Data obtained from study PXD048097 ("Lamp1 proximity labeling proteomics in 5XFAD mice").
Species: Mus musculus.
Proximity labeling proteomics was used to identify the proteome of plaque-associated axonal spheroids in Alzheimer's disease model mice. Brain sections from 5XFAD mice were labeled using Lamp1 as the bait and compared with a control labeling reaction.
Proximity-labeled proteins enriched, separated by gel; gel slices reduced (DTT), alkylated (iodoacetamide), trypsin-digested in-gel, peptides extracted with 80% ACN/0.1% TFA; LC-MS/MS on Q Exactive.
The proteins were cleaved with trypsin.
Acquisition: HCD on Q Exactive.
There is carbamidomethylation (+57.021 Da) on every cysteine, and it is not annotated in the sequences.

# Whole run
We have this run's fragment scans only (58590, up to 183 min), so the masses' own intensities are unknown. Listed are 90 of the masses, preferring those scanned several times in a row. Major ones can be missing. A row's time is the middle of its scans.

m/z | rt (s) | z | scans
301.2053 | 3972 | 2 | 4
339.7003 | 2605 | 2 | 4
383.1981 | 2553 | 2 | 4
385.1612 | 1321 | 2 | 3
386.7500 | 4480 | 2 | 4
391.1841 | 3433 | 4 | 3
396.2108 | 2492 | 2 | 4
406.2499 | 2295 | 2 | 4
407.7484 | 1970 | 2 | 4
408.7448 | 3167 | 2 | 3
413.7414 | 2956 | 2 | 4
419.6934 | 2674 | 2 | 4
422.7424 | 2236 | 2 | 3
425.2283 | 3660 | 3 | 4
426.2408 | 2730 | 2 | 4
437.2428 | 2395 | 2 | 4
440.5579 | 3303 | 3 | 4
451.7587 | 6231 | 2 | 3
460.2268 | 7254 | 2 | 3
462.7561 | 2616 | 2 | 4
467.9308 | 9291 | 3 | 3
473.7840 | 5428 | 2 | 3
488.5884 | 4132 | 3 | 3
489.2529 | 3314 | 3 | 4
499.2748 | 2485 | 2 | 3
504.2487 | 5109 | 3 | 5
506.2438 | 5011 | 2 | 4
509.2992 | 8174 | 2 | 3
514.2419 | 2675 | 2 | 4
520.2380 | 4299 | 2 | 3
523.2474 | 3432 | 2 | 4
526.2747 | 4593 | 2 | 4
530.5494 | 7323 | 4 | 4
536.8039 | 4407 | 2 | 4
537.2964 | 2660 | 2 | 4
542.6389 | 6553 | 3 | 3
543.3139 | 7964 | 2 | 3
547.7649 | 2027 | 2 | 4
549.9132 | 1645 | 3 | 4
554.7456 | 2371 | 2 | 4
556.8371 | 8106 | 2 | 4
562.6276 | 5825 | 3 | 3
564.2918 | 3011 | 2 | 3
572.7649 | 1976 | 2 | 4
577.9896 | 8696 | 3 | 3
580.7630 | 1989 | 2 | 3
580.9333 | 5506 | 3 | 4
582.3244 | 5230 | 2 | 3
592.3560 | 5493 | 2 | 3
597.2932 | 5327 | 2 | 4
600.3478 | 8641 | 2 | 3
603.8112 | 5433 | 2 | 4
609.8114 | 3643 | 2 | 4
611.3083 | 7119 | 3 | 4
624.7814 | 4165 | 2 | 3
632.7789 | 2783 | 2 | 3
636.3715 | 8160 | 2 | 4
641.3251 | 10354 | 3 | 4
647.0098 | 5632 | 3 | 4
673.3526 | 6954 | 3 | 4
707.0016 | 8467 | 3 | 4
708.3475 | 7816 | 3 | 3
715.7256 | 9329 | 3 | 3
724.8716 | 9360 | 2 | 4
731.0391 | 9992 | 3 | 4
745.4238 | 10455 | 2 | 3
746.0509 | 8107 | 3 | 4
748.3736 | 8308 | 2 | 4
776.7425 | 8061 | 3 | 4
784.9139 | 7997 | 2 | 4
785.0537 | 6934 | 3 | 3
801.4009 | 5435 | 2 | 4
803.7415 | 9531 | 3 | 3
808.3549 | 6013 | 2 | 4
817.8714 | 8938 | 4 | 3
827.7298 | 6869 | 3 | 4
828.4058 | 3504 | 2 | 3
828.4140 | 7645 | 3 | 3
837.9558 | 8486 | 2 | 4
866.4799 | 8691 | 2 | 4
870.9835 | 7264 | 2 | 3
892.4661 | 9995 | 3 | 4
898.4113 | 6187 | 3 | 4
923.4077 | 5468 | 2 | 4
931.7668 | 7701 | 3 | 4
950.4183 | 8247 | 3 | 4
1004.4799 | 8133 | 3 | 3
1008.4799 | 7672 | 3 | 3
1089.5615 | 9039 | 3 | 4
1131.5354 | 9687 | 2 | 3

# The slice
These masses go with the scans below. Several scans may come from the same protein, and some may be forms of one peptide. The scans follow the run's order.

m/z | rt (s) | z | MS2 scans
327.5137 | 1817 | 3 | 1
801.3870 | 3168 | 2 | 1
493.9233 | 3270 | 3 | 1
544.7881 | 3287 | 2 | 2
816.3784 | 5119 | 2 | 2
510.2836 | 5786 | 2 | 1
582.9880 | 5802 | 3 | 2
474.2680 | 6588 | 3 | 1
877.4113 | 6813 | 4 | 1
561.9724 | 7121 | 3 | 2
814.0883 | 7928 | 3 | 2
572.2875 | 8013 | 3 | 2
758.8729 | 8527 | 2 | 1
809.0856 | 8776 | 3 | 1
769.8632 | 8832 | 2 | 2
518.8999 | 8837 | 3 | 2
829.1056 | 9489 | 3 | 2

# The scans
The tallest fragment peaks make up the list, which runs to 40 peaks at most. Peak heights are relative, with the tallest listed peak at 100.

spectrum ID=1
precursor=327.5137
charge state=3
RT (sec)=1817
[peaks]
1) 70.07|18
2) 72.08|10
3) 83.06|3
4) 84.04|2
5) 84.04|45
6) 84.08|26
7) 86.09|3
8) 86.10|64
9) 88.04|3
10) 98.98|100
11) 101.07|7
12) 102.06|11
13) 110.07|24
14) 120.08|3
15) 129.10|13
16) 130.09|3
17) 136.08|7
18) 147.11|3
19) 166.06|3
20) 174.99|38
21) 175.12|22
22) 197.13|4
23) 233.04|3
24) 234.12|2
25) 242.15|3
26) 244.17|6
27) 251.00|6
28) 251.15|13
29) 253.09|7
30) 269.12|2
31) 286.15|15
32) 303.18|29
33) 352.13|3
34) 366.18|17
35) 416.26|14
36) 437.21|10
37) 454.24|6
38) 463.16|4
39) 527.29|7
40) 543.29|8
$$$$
Ranked matches:
1. IHDAQLQR | 0.99
From: Aspartate--tRNA ligase, mitochondrial (Dars2, Q8BIP0)
What each peak is:
175.12  y(1)
303.18  y(2)
416.26  y(3)
251.15  b(2)
366.18  b(3)
437.21  b(4)
286.15  y(2)-NH3
527.29  y(4)-NH3
84.04  Q-NH3 immonium
86.10  L/I immonium
88.04  D immonium
101.07  Q immonium
110.07  H immonium

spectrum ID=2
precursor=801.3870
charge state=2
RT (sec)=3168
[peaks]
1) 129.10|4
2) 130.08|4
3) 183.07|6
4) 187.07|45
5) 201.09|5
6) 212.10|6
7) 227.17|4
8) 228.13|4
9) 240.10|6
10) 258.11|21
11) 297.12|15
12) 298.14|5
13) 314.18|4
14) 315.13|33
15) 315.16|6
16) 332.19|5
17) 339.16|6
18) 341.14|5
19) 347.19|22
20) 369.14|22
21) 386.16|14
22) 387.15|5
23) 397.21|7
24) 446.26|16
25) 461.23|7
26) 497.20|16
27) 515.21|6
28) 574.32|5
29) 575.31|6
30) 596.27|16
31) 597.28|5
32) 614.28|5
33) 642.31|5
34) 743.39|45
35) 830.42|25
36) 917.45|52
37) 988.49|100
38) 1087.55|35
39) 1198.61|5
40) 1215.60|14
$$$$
Ranked matches:
1. EAGEQVASSPAEVAEK | 0.99
From: 3-hydroxyisobutyrate dehydrogenase, mitochondrial (Hibadh, Q99L13)
What each peak is:
347.19  y(3)
446.26  y(4)
575.31  y(5)
743.39  y(7)
830.42  y(8)
917.45  y(9)
988.49  y(10)
1087.55  y(11)
1215.60  y(12)
201.09  b(2)
258.11  b(3)
387.15  b(4)
515.21  b(5)
614.28  b(6)
129.10  y(1)-H2O
130.08  y(1)-NH3
1198.61  y(12)-NH3
183.07  b(2)-H2O
240.10  b(3)-H2O
369.14  b(4)-H2O
497.20  b(5)-H2O
596.27  b(6)-H2O
187.07  int. GE
228.13  int. QV
297.12  int. GEQ-H2O
298.14  int. PAE
315.13  int. GEQ
386.16  int. AGEQ
397.21  int. PAEV
597.28  int. PAEVAE

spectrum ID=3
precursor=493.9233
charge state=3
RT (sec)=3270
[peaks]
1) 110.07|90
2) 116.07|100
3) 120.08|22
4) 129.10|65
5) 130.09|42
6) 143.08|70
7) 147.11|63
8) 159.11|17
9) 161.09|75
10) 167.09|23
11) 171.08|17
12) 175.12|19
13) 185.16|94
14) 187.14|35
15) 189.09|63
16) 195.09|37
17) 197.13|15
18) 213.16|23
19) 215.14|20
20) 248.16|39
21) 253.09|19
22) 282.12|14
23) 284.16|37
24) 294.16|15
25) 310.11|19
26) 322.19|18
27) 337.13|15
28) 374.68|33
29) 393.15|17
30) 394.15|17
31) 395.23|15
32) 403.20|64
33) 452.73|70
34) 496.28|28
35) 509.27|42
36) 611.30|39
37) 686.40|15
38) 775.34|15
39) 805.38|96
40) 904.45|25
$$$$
Ranked matches:
1. TRGYQAAGAELWR picked at isotope +1 | 0.25
2. AVSASALRFCDPGK picked at isotope +1 | 0.10
More than one sequence is compatible with the scan.
From: Transmembrane channel-like protein (Tmc3, E9Q6Y0), if the peptide is right
What each peak is for the first candidate:
175.12  y(1)
611.30  y(11)++
374.68  b(7)++
805.38  b(8)
403.20  b(8)++

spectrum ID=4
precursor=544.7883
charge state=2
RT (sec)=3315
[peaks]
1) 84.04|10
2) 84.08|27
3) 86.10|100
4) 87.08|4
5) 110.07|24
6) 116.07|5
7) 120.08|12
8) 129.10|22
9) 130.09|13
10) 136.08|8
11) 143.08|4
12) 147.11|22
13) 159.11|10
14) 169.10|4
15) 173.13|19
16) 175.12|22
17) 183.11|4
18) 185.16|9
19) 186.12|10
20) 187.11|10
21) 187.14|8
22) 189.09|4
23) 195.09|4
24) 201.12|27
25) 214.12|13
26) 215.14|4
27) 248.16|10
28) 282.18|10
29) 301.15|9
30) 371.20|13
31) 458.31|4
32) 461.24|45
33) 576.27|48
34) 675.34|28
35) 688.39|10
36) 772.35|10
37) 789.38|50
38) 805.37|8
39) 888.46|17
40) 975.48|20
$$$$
Ranked matches:
1. LSVNVDGTQR | 0.99
From: Propionyl-CoA carboxylase alpha chain, mitochondrial (Pcca, Q91ZA3)
What each peak is:
175.12  y(1)
461.24  y(4)
576.27  y(5)
675.34  y(6)
789.38  y(7)
888.46  y(8)
975.48  y(9)
201.12  b(2)
772.35  y(7)-NH3
183.11  b(2)-H2O
282.18  b(3)-H2O
173.13  a(2)
159.11  int. SV-CO
169.10  int. SV-H2O
186.12  int. VN-CO
187.11  int. SV
214.12  int. VN
301.15  int. SVN
84.04  Q-NH3 immonium
86.10  L/I immonium

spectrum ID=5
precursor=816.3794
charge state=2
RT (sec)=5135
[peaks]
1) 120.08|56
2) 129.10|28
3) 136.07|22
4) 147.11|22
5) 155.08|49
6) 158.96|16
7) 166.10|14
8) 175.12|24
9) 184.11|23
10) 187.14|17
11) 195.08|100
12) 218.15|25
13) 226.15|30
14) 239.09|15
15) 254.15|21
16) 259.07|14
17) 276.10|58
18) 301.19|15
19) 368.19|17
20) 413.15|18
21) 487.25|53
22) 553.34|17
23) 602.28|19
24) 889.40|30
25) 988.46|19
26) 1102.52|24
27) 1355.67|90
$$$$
Ranked matches: unidentified

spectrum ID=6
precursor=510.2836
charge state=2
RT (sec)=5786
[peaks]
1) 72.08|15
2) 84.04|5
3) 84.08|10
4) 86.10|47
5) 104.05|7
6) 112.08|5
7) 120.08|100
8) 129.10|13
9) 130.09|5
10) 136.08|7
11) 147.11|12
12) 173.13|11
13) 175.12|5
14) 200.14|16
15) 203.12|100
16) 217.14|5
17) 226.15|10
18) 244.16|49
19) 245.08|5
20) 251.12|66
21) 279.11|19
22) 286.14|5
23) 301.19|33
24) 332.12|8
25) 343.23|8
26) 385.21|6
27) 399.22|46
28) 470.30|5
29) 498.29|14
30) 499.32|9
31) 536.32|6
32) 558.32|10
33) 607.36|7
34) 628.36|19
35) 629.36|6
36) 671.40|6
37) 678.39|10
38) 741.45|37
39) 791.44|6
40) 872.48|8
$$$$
Ranked matches:
1. FMLEK[Formyl]VPK | 0.90
From: Propionyl-CoA carboxylase alpha chain, mitochondrial (Pcca, Q91ZA3)
What each peak is:
147.11  y(1)
244.16  y(2)
343.23  y(3)
499.32  y(4)
628.36  y(5)
741.45  y(6)
872.48  y(7)
279.11  b(2)
129.10  y(1)-H2O
130.09  y(1)-NH3
226.15  y(2)-H2O
251.12  a(2)
286.14  int. EK[Formyl]
385.21  int. EK[Formyl]V
399.22  int. LEK[Formyl]
498.29  int. LEK[Formyl]V
72.08  V immonium
84.04  E-H2O immonium
84.08  K-NH3 immonium
86.10  L/I immonium
104.05  M immonium
120.08  F immonium

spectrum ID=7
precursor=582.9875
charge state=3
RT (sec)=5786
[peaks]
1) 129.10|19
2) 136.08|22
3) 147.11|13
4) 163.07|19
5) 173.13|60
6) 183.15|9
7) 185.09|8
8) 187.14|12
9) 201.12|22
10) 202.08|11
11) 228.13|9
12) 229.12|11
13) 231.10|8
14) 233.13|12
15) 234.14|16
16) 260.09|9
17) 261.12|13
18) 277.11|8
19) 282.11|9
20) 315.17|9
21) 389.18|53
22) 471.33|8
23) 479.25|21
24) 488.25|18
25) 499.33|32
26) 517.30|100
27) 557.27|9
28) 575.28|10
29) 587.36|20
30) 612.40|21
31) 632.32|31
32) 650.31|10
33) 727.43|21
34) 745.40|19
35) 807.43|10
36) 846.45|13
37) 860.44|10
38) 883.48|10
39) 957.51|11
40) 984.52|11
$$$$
Ranked matches:
1. KGSLLIDSSTIDPSVSK | 0.99
From: 3-hydroxyisobutyrate dehydrogenase, mitochondrial (Hibadh, Q99L13)
What each peak is:
147.11  y(1)
234.14  y(2)
517.30  y(5)
632.32  y(6)
745.40  y(7)
846.45  y(8)
499.33  b(5)
612.40  b(6)
727.43  b(7)
129.10  y(1)-H2O
883.48  b(9)-H2O
984.52  b(10)-H2O
471.33  a(5)

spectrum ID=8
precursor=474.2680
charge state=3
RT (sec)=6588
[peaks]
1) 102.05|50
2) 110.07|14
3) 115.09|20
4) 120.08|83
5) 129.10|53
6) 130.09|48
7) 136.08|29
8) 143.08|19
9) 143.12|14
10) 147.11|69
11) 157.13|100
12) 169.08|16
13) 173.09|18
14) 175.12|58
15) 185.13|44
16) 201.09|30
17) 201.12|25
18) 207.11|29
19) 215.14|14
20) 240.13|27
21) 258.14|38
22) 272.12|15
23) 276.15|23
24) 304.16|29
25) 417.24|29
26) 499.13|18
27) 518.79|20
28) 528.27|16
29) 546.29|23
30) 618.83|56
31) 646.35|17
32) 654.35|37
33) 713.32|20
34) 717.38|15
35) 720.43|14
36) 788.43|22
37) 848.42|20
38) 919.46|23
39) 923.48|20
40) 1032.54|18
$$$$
Ranked matches:
1. LAAELNK[Methyl]FMLEK | 0.80
From: Propionyl-CoA carboxylase alpha chain, mitochondrial (Pcca, Q91ZA3), if the peptide is right
What each peak is:
147.11  y(1)
276.15  y(2)
518.79  y(8)++
618.83  y(10)++
654.35  y(11)++
185.13  b(2)
1032.54  b(9)
129.10  y(1)-H2O
130.09  y(1)-NH3
258.14  y(2)-H2O
157.13  a(2)
115.09  int. AA-CO
143.08  int. AA
173.09  int. AE-CO
201.09  int. AE
272.12  int. AAE
102.05  E immonium
120.08  F immonium

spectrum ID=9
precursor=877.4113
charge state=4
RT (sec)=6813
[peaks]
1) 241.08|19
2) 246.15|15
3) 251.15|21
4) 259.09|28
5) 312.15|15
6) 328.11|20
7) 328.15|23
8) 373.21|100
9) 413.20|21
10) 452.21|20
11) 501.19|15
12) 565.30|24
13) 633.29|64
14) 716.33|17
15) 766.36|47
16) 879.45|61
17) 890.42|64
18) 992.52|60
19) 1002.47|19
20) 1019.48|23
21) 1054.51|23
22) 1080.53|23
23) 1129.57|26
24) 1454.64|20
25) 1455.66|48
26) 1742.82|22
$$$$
Ranked matches:
1. EESPTELESAHHPFTAPN[Deamidated]SSDIHLLYTEPEK | 0.70
From: Aspartate--tRNA ligase, mitochondrial (Dars2, Q8BIP0), if the peptide is right
What each peak is:
373.21  y(3)
766.36  y(6)
879.45  y(7)
992.52  y(8)
1129.57  y(9)
565.30  y(9)++
1080.53  y(19)++
1054.51  y(28)+++
259.09  b(2)
1002.47  b(27)+++
241.08  b(2)-H2O
328.11  b(3)-H2O
251.15  int. IH
328.15  int. PTE

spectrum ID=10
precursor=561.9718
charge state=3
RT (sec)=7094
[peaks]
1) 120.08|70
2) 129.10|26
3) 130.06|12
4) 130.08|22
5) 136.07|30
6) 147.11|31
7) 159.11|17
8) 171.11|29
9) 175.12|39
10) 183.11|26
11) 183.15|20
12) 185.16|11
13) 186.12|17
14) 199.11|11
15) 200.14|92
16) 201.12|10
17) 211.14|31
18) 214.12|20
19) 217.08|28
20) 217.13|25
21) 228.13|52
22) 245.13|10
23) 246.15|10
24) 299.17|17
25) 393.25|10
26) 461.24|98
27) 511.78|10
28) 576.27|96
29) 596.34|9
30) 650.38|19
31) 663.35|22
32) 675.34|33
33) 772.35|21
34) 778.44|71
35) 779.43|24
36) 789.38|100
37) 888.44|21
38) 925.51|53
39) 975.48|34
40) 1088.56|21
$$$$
Against scan 4, the neutral mass is about 595.33 Da heavier. Shared peaks include scan 4's y(1), y(4), y(5), y(6), y(7), y(8) and y(9).
Ranked matches:
1. NLASPLLSVNVDGTQR | 0.99
From: Propionyl-CoA carboxylase alpha chain, mitochondrial (Pcca, Q91ZA3)
What each peak is:
175.12  y(1)
461.24  y(4)
576.27  y(5)
675.34  y(6)
789.38  y(7)
888.44  y(8)
975.48  y(9)
1088.56  y(10)
228.13  b(2)
299.17  b(3)
596.34  b(6)
772.35  y(7)-NH3
778.44  b(8)-H2O
779.43  b(8)-NH3
200.14  a(2)
183.11  int. LS-H2O
183.15  int. PL-CO
186.12  int. VN-CO
201.12  int. LS
211.14  int. PL
214.12  int. VN

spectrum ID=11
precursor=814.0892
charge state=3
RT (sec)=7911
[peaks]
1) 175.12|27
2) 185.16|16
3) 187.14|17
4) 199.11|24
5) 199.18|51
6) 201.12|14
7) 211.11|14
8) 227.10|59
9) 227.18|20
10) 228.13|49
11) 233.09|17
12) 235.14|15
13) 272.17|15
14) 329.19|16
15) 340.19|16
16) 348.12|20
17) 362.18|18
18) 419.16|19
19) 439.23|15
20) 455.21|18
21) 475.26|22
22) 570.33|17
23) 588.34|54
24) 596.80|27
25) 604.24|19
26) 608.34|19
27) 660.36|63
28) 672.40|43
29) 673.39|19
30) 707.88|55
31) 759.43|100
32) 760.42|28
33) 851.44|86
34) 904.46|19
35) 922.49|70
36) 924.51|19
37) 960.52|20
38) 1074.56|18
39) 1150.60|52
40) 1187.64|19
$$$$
Ranked matches:
1. IITM[Oxidation]LPSSM[Oxidation]NAVEVYSGANGILK | 0.90
From: 3-hydroxyisobutyrate dehydrogenase, mitochondrial (Hibadh, Q99L13)
What each peak is:
187.14  y(3)++
672.40  y(7)
759.43  y(8)
922.49  y(9)
1150.60  y(11)
227.18  b(2)
475.26  b(4)
588.34  b(5)
570.33  b(5)-H2O
199.18  a(2)
362.18  int. ITM[Oxidation]
419.16  int. PSSM[Oxidation]
604.24  int. PSSM[Oxidation]NA

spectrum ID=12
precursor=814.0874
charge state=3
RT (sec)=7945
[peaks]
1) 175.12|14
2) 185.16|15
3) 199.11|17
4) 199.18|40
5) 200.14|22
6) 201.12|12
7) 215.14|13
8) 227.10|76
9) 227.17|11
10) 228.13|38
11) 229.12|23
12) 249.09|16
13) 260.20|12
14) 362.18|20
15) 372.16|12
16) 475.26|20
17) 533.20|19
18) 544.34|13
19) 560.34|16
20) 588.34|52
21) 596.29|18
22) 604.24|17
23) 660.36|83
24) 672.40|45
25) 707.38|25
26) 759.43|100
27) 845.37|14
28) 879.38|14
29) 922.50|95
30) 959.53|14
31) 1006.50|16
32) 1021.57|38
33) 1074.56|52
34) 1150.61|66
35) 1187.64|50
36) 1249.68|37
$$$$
The same precursor as scan 11. Recurring here: scan 11's b(2), b(4), b(5), y(7), y(8), y(9) and y(11).
Ranked matches:
1. IITM[Oxidation]LPSSM[Oxidation]NAVEVYSGANGILK | 0.99
From: 3-hydroxyisobutyrate dehydrogenase, mitochondrial (Hibadh, Q99L13)
What each peak is:
260.20  y(2)
544.34  y(5)
672.40  y(7)
759.43  y(8)
922.50  y(9)
1021.57  y(10)
1150.61  y(11)
1249.68  y(12)
227.17  b(2)
475.26  b(4)
588.34  b(5)
1006.50  b(9)
199.18  a(2)
560.34  a(5)
201.12  int. VE-CO
215.14  int. IT
229.12  int. VE
249.09  int. TM[Oxidation]
362.18  int. ITM[Oxidation]
533.20  int. PSSM[Oxidation]N
604.24  int. PSSM[Oxidation]NA

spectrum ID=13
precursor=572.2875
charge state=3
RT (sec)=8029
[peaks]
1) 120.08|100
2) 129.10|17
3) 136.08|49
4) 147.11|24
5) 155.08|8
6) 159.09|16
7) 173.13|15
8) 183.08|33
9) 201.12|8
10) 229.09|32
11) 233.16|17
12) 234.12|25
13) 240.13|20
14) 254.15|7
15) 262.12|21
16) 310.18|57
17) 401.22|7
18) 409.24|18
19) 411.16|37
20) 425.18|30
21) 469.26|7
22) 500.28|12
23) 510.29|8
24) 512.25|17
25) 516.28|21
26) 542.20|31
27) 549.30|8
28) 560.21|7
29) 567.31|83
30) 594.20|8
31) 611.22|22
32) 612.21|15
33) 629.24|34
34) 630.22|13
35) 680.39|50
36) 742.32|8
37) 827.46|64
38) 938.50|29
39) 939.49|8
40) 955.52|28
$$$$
Ranked matches:
1. EAGGNMSIQFLGTVYK | 0.99
From: Propionyl-CoA carboxylase alpha chain, mitochondrial (Pcca, Q91ZA3)
What each peak is:
147.11  y(1)
310.18  y(2)
409.24  y(3)
510.29  y(4)
567.31  y(5)
680.39  y(6)
827.46  y(7)
955.52  y(8)
560.21  b(6)
129.10  y(1)-H2O
549.30  y(5)-H2O
938.50  y(8)-NH3
469.26  y(8)-H2O++
183.08  b(2)-H2O
411.16  b(5)-H2O
542.20  b(6)-H2O
629.24  b(7)-H2O
742.32  b(8)-H2O
173.13  int. SI-CO
201.12  int. SI
229.09  int. GGN
120.08  F immonium
136.08  Y immonium

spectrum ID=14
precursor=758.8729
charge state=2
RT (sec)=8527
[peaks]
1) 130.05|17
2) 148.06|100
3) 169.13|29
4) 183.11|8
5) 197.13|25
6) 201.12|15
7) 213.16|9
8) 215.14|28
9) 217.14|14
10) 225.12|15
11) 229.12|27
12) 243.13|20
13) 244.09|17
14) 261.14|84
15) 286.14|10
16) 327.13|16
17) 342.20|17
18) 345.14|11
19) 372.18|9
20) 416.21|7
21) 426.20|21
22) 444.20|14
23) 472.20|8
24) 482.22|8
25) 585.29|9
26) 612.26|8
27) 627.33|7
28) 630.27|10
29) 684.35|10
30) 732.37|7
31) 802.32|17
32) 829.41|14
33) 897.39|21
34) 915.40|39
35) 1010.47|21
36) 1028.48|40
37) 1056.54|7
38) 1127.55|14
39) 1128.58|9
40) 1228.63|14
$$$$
Ranked matches:
1. AGDTVGEGDLLVELE | 0.99
From: Propionyl-CoA carboxylase alpha chain, mitochondrial (Pcca, Q91ZA3)
What each peak is:
148.06  y(1)
261.14  y(2)
244.09  b(3)
345.14  b(4)
444.20  b(5)
630.27  b(7)
802.32  b(9)
915.40  b(10)
1028.48  b(11)
1127.55  b(12)
130.05  y(1)-H2O
243.13  y(2)-H2O
372.18  y(3)-H2O
327.13  b(4)-H2O
426.20  b(5)-H2O
612.26  b(7)-H2O
897.39  b(10)-H2O
1010.47  b(11)-H2O
416.21  a(5)
183.11  int. TV-H2O
201.12  int. TV
213.16  int. LV
229.12  int. DL
286.14  int. VGE
342.20  int. DLL

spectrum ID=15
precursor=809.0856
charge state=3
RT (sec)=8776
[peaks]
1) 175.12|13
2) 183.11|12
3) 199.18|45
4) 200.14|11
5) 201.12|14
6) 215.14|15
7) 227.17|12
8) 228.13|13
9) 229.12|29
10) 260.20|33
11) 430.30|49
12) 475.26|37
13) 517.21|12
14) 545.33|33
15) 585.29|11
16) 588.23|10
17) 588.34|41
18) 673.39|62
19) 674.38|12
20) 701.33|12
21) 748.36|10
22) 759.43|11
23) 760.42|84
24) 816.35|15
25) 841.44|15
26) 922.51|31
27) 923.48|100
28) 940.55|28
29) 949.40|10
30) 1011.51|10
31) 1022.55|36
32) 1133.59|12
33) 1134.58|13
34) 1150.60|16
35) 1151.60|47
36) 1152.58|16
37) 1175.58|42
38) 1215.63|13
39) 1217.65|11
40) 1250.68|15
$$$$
Compared with scan 12, this peptide measures about 15.01 Da lighter. Recurring here: that scan's b(2), b(4), b(5) and y(2).
Ranked matches:
1. IITM[Oxidation]LPSSMNAVEVYSGAN[Deamidated]GILK | 0.99
From: 3-hydroxyisobutyrate dehydrogenase, mitochondrial (Hibadh, Q99L13)
What each peak is:
260.20  y(2)
430.30  y(4)
545.33  y(5)
673.39  y(7)
760.42  y(8)
923.48  y(9)
1022.55  y(10)
1151.60  y(11)
227.17  b(2)
475.26  b(4)
588.34  b(5)
1175.58  b(11)
1133.59  y(11)-H2O
1134.58  y(11)-NH3
841.44  b(8)-H2O
199.18  a(2)
201.12  int. VE-CO
215.14  int. IT
229.12  int. VE
517.21  int. PSSMN

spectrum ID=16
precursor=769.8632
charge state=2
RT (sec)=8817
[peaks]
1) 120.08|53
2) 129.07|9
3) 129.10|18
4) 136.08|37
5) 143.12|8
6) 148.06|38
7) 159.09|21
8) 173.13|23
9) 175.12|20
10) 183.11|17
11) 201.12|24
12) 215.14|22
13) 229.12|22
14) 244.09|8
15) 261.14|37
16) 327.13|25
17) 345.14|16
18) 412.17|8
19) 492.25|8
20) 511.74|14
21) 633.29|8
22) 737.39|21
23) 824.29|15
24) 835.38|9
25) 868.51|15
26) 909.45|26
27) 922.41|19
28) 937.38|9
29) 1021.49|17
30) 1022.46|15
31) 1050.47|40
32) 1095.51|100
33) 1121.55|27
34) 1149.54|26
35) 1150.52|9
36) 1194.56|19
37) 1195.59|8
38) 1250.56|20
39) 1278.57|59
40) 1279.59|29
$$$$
Relative to scan 14, the neutral mass is about 21.98 Da heavier. Shared peaks include that scan's b(3), b(4), y(1) and y(2). Shifted by that mass: scan 14's b(9) to 824.29, b(10) to 937.38, b(11) to 1050.47, b(12) to 1149.54.
Ranked matches:
1. AGDTVGEGDLLVELE with a sodium ion in place of a proton (+21.982 Da) (unlocalised) | 0.90
From: Propionyl-CoA carboxylase alpha chain, mitochondrial (Pcca, Q91ZA3)
What each peak is:
148.06  y(1)
261.14  y(2)
909.45  y(8)
1095.51  y(10)
1194.56  y(11)
129.07  b(2)
244.09  b(3)
345.14  b(4)
824.29  b(9)
937.38  b(10)
1050.47  b(11)
1149.54  b(12)
1278.57  b(13)
327.13  b(4)-H2O
1022.46  a(11)
173.13  int. TV-CO
183.11  int. TV-H2O
201.12  int. TV
229.12  int. VE

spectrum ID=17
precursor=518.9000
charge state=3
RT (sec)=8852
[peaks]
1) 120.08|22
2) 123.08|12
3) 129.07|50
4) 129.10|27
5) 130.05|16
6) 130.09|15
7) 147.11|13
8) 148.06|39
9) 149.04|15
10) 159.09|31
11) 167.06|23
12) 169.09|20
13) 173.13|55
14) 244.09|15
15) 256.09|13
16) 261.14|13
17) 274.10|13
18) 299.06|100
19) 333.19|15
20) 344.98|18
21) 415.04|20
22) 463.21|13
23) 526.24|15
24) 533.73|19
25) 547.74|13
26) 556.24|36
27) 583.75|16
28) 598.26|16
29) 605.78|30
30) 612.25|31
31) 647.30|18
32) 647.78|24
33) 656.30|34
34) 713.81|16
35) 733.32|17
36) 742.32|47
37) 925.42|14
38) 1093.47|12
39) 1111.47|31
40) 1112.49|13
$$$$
Ranked matches:
1. AGDTVGEGDLLVELE with a calcium ion in place of two protons (+37.947 Da) (unlocalised) | 0.40
From: Propionyl-CoA carboxylase alpha chain, mitochondrial (Pcca, Q91ZA3), if the peptide is right
What each peak is:
148.06  y(1)
261.14  y(2)
925.42  y(8)
1111.47  y(10)
129.07  b(2)
244.09  b(3)
130.05  y(1)-H2O
1093.47  y(10)-H2O
612.25  b(7)-H2O
256.09  int. GDT-H2O
274.10  int. GDT

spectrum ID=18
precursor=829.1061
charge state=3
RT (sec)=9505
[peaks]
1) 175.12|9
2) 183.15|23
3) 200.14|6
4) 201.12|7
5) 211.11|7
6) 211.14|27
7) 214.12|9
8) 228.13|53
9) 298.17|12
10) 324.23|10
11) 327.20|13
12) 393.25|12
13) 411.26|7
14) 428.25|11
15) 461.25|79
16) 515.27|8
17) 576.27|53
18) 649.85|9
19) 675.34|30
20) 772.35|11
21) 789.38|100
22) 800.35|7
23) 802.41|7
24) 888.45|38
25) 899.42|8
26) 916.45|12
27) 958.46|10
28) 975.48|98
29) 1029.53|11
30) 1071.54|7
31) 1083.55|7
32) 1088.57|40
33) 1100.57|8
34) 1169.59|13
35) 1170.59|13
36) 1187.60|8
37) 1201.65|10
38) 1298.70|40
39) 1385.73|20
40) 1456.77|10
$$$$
Against scan 10, this peptide measures about 801.40 Da heavier. Recurring here: scan 10's y(1), y(4), y(5), y(6), y(7), y(8), y(9) and y(10). Shifted by that mass: scan 10's b(2) to 1029.53 (b(9) here), b(3) to 1100.57 (b(10) here).
Ranked matches:
1. LNVTSTWNLASPLLSVNVDGTQR | 0.99
From: Propionyl-CoA carboxylase alpha chain, mitochondrial (Pcca, Q91ZA3)
What each peak is:
175.12  y(1)
461.25  y(4)
576.27  y(5)
675.34  y(6)
789.38  y(7)
888.45  y(8)
975.48  y(9)
1088.57  y(10)
1201.65  y(11)
1298.70  y(12)
649.85  y(12)++
1385.73  y(13)
1456.77  y(14)
228.13  b(2)
327.20  b(3)
428.25  b(4)
515.27  b(5)
802.41  b(7)
916.45  b(8)
1029.53  b(9)
1100.57  b(10)
1187.60  b(11)
772.35  y(7)-NH3
958.46  y(9)-NH3
1071.54  y(10)-NH3
211.11  b(2)-NH3
899.42  b(8)-NH3
1083.55  b(10)-NH3
1169.59  b(11)-H2O
200.14  a(2)
183.15  int. PL-CO
201.12  int. VT
211.14  int. PL
214.12  int. NV
298.17  int. SPL
324.23  int. PLL
1170.59  b(11)-H2O 13C

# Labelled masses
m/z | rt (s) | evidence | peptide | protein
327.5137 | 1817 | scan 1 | IHDAQLQR | Dars2
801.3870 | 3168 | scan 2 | EAGEQVASSPAEVAEK | Hibadh
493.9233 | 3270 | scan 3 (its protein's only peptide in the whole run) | TRGYQAAGAELWR picked at isotope +1 (only a guess) | Tmc3, if the peptide is right (rests on one peptide)
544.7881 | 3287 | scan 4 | LSVNVDGTQR | Pcca
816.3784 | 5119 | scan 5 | not assigned | -
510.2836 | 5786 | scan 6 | FMLEK[Formyl]VPK | Pcca
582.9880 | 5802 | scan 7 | KGSLLIDSSTIDPSVSK | Hibadh
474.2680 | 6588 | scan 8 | LAAELNK[Methyl]FMLEK (uncertain) | Pcca, if the peptide is right
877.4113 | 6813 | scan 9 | EESPTELESAHHPFTAPN[Deamidated]SSDIHLLYTEPEK (uncertain) | Dars2, if the peptide is right
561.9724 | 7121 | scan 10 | NLASPLLSVNVDGTQR | Pcca
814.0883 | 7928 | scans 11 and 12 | IITM[Oxidation]LPSSM[Oxidation]NAVEVYSGANGILK | Hibadh
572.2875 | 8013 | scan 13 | EAGGNMSIQFLGTVYK | Pcca
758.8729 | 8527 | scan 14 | AGDTVGEGDLLVELE | Pcca
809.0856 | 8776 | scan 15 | IITM[Oxidation]LPSSMNAVEVYSGAN[Deamidated]GILK | Hibadh
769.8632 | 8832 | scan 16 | AGDTVGEGDLLVELE with a sodium ion in place of a proton (+21.982 Da) (unlocalised) | Pcca
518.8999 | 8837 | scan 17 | AGDTVGEGDLLVELE and a calcium ion in place of two protons (+37.947 Da), position not fixed by the fragments (only a guess) | Pcca, if the peptide is right
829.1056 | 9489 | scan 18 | LNVTSTWNLASPLLSVNVDGTQR | Pcca

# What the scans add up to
- Scans 2, 7, 11, 12 and 15: 3 peptides of 3-hydroxyisobutyrate dehydrogenase, mitochondrial (Hibadh, Q99L13). These scans cover residues 79-94, 98-120 and 124-140 of its 335 residues.
- Scans 4, 6, 10, 13, 14, 16 and 18: 6 peptides of Propionyl-CoA carboxylase alpha chain, mitochondrial (Pcca, Q91ZA3). These scans cover residues 586-608, 616-631, 645-652 and 710-724 of its 724 residues. Scans 8 and 17 may belong here too.